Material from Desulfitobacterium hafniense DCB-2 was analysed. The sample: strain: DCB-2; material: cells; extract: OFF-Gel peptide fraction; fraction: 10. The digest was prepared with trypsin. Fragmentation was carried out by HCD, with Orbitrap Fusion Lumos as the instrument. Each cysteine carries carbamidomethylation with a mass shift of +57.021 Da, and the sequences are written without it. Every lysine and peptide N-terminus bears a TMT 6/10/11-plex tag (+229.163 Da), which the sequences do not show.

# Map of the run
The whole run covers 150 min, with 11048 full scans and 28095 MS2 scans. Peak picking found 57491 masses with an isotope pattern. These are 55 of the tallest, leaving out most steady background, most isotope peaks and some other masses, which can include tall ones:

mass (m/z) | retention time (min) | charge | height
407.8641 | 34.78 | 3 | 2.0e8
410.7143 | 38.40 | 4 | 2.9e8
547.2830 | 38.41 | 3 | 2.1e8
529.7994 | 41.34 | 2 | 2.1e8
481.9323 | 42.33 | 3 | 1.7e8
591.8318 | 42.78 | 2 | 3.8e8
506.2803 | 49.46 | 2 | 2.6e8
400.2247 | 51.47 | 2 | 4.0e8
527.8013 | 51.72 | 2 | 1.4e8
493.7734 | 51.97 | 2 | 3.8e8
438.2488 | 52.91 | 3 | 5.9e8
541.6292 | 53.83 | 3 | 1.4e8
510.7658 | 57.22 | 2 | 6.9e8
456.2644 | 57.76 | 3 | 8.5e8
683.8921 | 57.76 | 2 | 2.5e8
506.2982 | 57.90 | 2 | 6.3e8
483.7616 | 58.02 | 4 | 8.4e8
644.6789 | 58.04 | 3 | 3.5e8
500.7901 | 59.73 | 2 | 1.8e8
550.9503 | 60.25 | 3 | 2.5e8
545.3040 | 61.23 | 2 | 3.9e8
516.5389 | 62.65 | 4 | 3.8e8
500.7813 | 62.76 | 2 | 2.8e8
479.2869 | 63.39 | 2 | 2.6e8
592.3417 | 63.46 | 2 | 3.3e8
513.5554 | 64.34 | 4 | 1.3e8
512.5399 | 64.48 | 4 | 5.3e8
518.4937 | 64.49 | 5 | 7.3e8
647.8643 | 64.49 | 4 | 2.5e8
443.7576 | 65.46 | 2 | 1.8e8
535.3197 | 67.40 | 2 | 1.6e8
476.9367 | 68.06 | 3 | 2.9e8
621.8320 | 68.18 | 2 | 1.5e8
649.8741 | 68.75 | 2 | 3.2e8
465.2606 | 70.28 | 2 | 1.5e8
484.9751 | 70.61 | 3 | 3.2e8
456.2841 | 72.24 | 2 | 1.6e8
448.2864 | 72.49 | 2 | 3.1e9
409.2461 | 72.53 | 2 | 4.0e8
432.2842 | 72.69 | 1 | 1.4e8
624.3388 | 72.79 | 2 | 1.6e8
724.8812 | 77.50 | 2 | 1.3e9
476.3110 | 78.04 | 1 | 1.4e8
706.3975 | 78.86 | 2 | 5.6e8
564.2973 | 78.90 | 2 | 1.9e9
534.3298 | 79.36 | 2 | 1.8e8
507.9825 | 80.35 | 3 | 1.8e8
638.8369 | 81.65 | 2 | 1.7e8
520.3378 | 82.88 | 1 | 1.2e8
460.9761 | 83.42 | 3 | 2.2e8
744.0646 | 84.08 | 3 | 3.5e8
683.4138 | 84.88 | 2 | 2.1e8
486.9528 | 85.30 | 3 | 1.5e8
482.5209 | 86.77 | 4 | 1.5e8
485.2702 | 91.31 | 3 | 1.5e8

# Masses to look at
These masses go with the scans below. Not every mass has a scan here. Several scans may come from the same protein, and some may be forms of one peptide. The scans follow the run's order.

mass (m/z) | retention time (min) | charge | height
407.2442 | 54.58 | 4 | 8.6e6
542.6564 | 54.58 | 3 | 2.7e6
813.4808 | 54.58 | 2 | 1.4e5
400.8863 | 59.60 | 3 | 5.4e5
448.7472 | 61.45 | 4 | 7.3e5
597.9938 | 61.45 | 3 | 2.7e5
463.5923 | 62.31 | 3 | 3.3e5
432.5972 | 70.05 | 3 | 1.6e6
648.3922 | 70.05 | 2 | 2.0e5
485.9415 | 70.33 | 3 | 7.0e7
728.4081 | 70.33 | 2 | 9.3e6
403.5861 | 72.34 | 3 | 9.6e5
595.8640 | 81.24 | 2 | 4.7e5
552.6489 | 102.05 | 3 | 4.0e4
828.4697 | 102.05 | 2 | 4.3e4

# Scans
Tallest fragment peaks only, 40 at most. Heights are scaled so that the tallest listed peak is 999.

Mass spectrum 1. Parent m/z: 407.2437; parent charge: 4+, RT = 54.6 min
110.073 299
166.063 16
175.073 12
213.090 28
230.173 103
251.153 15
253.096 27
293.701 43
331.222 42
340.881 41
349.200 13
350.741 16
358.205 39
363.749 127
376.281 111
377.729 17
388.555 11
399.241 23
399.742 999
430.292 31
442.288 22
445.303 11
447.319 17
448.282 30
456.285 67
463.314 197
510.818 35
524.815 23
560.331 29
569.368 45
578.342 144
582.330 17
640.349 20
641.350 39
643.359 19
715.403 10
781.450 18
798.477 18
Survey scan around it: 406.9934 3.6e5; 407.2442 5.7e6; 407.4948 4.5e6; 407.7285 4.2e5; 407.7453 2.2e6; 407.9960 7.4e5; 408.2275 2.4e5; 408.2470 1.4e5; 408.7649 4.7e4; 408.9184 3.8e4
Putative peptide: TVRPDIHDSK, probability 0.99
Explained peaks:
376.281,y1 +K
463.314,y2 +S
578.342,y3 +D
715.403,y4 +H
358.205,y4 2+
331.222,b1 +T
430.292,b2 +V
293.701,b3 2+ +R
798.477,b5 +PD
399.742,b5 2+
456.285,b6 2+ +I
524.815,b7 2+ +H
582.330,b8 2+ +D
388.555,b8 3+
445.303,y2-H2O
560.331,y3-H2O
349.200,y4-H2O 2+
569.368,b3-NH3
781.450,b5-NH3
213.090,internal PD
251.153,internal IH
253.096,internal HD
110.073,Imm-H
230.173,whole tag

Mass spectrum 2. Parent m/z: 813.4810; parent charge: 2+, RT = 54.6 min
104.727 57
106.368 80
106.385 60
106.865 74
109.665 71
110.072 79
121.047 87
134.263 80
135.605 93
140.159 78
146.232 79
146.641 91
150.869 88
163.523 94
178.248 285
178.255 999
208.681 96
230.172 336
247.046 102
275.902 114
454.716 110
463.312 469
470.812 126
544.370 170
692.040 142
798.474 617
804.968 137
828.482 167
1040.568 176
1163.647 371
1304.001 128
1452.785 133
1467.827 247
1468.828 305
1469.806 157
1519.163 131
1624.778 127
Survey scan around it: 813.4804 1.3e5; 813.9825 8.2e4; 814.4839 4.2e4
Putative peptide: TVRPDIHDSK, probability 0.90
Explained peaks:
463.312,y2 +SK
828.482,y5 +IHD
1040.568,y7 +PD
798.474,b5
1163.647,b8 +IHD
804.968,prec-NH3 2+
110.072,Imm-H
230.172,whole tag

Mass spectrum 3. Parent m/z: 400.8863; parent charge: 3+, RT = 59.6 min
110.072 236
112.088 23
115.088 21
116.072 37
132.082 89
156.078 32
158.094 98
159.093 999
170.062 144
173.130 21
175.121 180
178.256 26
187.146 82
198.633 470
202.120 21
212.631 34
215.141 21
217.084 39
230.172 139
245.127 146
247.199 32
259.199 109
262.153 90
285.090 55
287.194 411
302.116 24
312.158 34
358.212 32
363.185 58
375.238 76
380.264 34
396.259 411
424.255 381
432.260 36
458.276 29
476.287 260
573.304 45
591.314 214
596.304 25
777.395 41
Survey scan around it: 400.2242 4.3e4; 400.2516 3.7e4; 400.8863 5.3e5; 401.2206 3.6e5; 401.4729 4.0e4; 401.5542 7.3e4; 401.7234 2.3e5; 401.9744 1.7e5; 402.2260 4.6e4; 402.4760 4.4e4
Putative peptide: GHWDTLSR, probability 0.99
Explained peaks:
175.121,y1 +R
262.153,y2 +S
375.238,y3 +L
476.287,y4 +T
591.314,y5 +D
777.395,y6 +W
287.194,b1 +G
424.255,b2 +H
212.631,b2 2+
363.185,b4 2+ +WD
158.094,y1-NH3
245.127,y2-NH3
358.212,y3-NH3
458.276,y4-H2O
573.304,y5-H2O
259.199,a1
396.259,a2
187.146,internal TL-CO
215.141,internal TL
217.084,internal DT
302.116,internal WD
110.072,Imm-H
112.088,Imm-R-NH3
159.093,Imm-W
230.172,whole tag

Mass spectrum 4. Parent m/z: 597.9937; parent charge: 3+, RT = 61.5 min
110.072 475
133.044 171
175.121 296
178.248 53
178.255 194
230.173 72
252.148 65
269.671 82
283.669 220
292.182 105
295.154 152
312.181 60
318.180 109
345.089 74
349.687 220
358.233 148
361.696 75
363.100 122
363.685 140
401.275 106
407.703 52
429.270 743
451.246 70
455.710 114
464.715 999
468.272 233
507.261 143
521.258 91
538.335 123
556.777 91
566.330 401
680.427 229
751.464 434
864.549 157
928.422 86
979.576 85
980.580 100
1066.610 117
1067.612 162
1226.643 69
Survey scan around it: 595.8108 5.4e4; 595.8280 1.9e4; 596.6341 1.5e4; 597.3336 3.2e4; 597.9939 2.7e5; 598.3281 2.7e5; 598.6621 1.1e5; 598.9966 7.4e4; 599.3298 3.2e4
Putative peptide: GAAHCSDIAIVGVHR, probability 0.99
Explained peaks:
175.121,y1 +R
312.181,y2 +H
468.272,y4 +GV
680.427,y6 +IV
751.464,y7 +A
864.549,y8 +I
979.576,y9 +D
1066.610,y10 +S
1226.643,y11 +C
358.233,b2 +GA
429.270,b3 +A
566.330,b4 +H
283.669,b4 2+
363.685,b5 2+ +C
928.422,b7 +SD
464.715,b7 2+
521.258,b8 2+ +I
556.777,b9 2+ +A
295.154,y2-NH3
451.246,y4-NH3
455.710,b7-H2O 2+
401.275,a3
538.335,a4
345.089,internal CSD-H2O
363.100,internal CSD
110.072,Imm-H
133.044,Imm-C(cam)
230.173,whole tag
980.580,y9 iso1

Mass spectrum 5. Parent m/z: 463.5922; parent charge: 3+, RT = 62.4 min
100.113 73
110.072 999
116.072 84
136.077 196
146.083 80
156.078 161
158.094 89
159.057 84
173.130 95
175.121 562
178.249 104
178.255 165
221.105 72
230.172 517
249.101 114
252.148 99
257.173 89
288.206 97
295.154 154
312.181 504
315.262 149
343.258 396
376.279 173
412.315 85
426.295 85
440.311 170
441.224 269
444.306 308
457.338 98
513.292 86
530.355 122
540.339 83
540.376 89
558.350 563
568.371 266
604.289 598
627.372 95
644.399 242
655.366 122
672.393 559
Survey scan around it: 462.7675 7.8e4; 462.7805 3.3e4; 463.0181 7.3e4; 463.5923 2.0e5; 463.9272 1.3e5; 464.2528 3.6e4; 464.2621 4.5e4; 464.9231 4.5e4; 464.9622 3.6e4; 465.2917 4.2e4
Putative peptide: LTNNIYEHR, probability 0.99
Explained peaks:
175.121,y1 +R
312.181,y2 +H
441.224,y3 +E
604.289,y4 +Y
343.258,b1 +L
444.306,b2 +T
558.350,b3 +N
672.393,b4 +N
158.094,y1-NH3
295.154,y2-NH3
426.295,b2-H2O
540.339,b3-H2O
655.366,b4-NH3
315.262,a1
530.355,a3
644.399,a4
110.072,Imm-H
136.077,Imm-Y
230.172,whole tag

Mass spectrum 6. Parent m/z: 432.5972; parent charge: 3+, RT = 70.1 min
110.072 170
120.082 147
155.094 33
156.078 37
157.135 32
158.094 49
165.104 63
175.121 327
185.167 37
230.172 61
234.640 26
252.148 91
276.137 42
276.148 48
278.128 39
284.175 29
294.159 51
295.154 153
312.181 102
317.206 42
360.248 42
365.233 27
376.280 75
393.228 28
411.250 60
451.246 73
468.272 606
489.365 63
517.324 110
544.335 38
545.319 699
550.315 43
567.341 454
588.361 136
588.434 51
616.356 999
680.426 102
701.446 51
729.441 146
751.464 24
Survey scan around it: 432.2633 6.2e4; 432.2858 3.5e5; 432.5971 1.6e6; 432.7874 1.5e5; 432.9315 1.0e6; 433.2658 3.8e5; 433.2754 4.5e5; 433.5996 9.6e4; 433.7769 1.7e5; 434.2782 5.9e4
Against scan 4, this peptide measures about 496.19 Da lighter. Shared peaks include that scan's y1, y2, y4, y6 and y7.
Putative peptide: SDIAIVGVHR, probability 0.99
Explained peaks:
175.121,y1 +R
312.181,y2 +H
411.250,y3 +V
468.272,y4 +G
234.640,y4 2+
567.341,y5 +V
284.175,y5 2+
680.426,y6 +I
751.464,y7 +A
317.206,b1 +S
545.319,b3 +DI
616.356,b4 +A
729.441,b5 +I
158.094,y1-NH3
295.154,y2-NH3
451.246,y4-NH3
550.315,y5-NH3
517.324,a3
588.361,a4
701.446,a5
294.159,internal GVH
393.228,internal VGVH
110.072,Imm-H
230.172,whole tag

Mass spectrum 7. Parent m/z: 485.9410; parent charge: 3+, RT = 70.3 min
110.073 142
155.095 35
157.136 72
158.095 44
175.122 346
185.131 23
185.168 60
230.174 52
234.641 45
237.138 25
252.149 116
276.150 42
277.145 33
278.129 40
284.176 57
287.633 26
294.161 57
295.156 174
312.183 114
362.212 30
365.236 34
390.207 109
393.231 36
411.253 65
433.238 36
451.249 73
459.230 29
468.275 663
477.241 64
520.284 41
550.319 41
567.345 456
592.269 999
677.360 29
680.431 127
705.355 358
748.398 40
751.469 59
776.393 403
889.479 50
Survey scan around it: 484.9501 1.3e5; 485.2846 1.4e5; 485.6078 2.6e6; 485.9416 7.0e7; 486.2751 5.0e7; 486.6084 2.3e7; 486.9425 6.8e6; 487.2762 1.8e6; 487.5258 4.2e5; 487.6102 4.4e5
Compared with scan 6, the neutral mass is about 160.03 Da heavier. The peaks in common include that scan's y2, y3, y4, y4 2+, y5, y5 2+, y6 and y7. Moved by the same mass: scan 6's b1 to 477.241 (b2 here), b3 to 705.355 (b4 here), b4 to 776.393 (b5 here), b5 to 889.479 (b6 here).
Putative peptide: CSDIAIVGVHR, probability 0.99
Explained peaks:
175.122,y1 +R
312.183,y2 +H
411.253,y3 +V
468.275,y4 +G
234.641,y4 2+
567.345,y5 +V
284.176,y5 2+
680.431,y6 +I
751.469,y7 +A
390.207,b1 +C
477.241,b2 +S
592.269,b3 +D
705.355,b4 +I
776.393,b5 +A
889.479,b6 +I
158.095,y1-NH3
295.156,y2-NH3
451.249,y4-NH3
550.319,y5-NH3
459.230,b2-H2O
362.212,a1
677.360,a4
748.398,a5
157.136,internal IA-CO
185.131,internal IA
237.138,internal VH
294.161,internal GVH
393.231,internal VGVH
110.073,Imm-H
230.174,whole tag

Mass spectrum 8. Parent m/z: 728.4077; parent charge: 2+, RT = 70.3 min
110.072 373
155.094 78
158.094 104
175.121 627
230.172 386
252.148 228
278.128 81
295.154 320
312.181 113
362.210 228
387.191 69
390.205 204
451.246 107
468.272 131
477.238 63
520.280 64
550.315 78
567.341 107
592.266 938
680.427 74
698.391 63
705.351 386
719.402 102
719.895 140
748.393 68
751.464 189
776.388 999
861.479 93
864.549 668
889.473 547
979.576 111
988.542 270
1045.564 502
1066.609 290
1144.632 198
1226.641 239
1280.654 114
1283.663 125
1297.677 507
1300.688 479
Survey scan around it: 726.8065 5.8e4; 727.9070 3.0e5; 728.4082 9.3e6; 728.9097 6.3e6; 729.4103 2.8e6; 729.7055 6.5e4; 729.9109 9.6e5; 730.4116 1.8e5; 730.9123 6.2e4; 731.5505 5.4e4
The same neutral mass as scan 7, in a different charge state and at about the same time. The peaks in common include that scan's b5, b6, y1, y2, y4, y5, y6 and y7.
Putative peptide: CSDIAIVGVHR, probability 0.99
Explained peaks:
175.121,y1 +R
312.181,y2 +H
468.272,y4 +GV
567.341,y5 +V
680.427,y6 +I
751.464,y7 +A
864.549,y8 +I
979.576,y9 +D
1066.609,y10 +S
390.205,b1 +C
477.238,b2 +S
592.266,b3 +D
705.351,b4 +I
776.388,b5 +A
889.473,b6 +I
988.542,b7 +V
1045.564,b8 +G
1144.632,b9 +V
158.094,y1-NH3
295.154,y2-NH3
451.246,y4-NH3
550.315,y5-NH3
362.210,a1
748.393,a5
861.479,a6
719.402,prec-H2O 2+
719.895,prec-NH3 2+
387.191,internal SDIA
110.072,Imm-H
230.172,whole tag

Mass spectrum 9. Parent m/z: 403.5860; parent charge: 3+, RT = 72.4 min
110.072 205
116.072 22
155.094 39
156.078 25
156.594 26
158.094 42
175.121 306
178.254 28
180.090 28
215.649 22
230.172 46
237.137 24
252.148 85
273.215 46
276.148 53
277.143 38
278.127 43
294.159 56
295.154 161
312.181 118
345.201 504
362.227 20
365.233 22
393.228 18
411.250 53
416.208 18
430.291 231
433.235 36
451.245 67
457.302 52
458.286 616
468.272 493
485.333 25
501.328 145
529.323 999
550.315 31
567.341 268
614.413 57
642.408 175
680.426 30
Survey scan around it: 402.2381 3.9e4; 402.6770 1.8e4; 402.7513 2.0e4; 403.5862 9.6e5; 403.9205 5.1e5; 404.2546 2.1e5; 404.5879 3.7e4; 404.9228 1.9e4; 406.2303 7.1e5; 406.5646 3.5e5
Compared with scan 6, the neutral mass is about 87.03 Da lighter. Recurring here: that scan's y1, y2, y3, y4, y5 and y6. Shifted by that mass: scan 6's b3 to 458.286 (b2 here), b4 to 529.323 (b3 here), b5 to 642.408 (b4 here).
Putative peptide: DIAIVGVHR, probability 0.99
Explained peaks:
175.121,y1 +R
312.181,y2 +H
156.594,y2 2+
411.250,y3 +V
468.272,y4 +G
567.341,y5 +V
680.426,y6 +I
345.201,b1 +D
458.286,b2 +I
529.323,b3 +A
642.408,b4 +I
158.094,y1-NH3
295.154,y2-NH3
451.245,y4-NH3
550.315,y5-NH3
430.291,a2
501.328,a3
614.413,a4
237.137,internal VH
294.159,internal GVH
393.228,internal VGVH
110.072,Imm-H
230.172,whole tag

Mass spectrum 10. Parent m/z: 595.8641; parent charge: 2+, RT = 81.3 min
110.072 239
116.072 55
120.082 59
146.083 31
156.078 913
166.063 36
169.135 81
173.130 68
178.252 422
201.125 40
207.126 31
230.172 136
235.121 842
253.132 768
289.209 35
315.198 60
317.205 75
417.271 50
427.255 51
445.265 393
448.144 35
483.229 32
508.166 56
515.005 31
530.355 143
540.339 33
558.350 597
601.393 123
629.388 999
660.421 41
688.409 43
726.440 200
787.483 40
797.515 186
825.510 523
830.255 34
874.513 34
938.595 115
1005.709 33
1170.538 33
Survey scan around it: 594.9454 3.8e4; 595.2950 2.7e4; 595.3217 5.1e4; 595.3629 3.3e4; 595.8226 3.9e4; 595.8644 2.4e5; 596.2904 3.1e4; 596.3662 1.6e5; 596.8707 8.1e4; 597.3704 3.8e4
Putative peptide: SQLAPVIPH, probability 0.99
Explained peaks:
156.078,y1 +H
253.132,y2 +P
317.205,b1 +S
445.265,b2 +Q
558.350,b3 +L
629.388,b4 +A
726.440,b5 +P
825.510,b6 +V
938.595,b7 +I
235.121,y2-H2O
427.255,b2-H2O
540.339,b3-H2O
289.209,a1
417.271,a2
530.355,a3
601.393,a4
797.515,a6
110.072,Imm-H
230.172,whole tag

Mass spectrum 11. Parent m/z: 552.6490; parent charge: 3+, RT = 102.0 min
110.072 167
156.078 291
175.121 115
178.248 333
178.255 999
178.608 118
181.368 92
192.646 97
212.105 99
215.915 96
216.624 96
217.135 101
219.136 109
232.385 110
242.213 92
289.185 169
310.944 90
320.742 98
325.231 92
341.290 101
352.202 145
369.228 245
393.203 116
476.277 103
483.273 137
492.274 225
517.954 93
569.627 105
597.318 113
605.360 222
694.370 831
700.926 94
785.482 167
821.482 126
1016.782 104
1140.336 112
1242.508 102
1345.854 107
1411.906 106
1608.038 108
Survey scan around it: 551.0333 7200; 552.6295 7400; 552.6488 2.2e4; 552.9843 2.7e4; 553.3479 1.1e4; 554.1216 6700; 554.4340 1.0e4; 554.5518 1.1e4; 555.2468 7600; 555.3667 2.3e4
Putative peptide: M(diox)VIPFLPNNPPR, probability 0.90
Explained peaks:
175.121,y1 +R
369.228,y3 +PP
483.273,y4 +N
597.318,y5 +N
694.370,y6 +P
393.203,b1 +M(diox)
492.274,b2 +V
605.360,b3 +I
352.202,y3-NH3

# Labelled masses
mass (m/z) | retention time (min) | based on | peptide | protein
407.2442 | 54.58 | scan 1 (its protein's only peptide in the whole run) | TVRPDIHDSK | Nickel-dependent hydrogenase large subunit (B8G2D8) (rests on one peptide)
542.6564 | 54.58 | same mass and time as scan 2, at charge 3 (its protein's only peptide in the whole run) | TVRPDIHDSK | Nickel-dependent hydrogenase large subunit (B8G2D8) (rests on one peptide)
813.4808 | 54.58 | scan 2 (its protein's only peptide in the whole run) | TVRPDIHDSK | Nickel-dependent hydrogenase large subunit (B8G2D8) (rests on one peptide)
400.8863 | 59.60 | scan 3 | GHWDTLSR | Nudix hydrolase domain-containing protein (B8FRS9)
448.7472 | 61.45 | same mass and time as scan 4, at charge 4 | GAAHCSDIAIVGVHR | Sulfite reductase, dissimilatory-type beta subunit (B8G0Q2)
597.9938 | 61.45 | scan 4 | GAAHCSDIAIVGVHR | Sulfite reductase, dissimilatory-type beta subunit (B8G0Q2)
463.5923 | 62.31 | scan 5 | LTNNIYEHR | Nudix hydrolase domain-containing protein (B8FRS9)
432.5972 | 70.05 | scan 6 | SDIAIVGVHR | Sulfite reductase, dissimilatory-type beta subunit (B8G0Q2)
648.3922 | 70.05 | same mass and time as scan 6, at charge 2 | SDIAIVGVHR | Sulfite reductase, dissimilatory-type beta subunit (B8G0Q2)
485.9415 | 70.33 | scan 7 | CSDIAIVGVHR | Sulfite reductase, dissimilatory-type beta subunit (B8G0Q2)
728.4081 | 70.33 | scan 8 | CSDIAIVGVHR | Sulfite reductase, dissimilatory-type beta subunit (B8G0Q2)
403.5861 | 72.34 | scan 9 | DIAIVGVHR | Sulfite reductase, dissimilatory-type beta subunit (B8G0Q2)
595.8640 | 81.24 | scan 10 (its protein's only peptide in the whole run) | SQLAPVIPH | Oxidoreductase/nitrogenase component 1 (B8FQH1) (rests on one peptide)
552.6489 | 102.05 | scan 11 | M(diox)VIPFLPNNPPR | Sulfite reductase, dissimilatory-type beta subunit (B8G0Q2)
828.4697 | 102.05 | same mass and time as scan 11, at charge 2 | M(diox)VIPFLPNNPPR | Sulfite reductase, dissimilatory-type beta subunit (B8G0Q2)

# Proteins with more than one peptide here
- Scans 3 and 5: 2 peptides of Nudix hydrolase domain-containing protein (Dhaf_3823, B8FRS9). These scans cover residues 170-177 and 228-236 of its 479 residues.
- Scans 4, 6, 7, 8, 9 and 11: 5 peptides of Sulfite reductase, dissimilatory-type beta subunit (Dhaf_0253, B8G0Q2). These scans cover residues 172-186 and 273-284 of its 352 residues.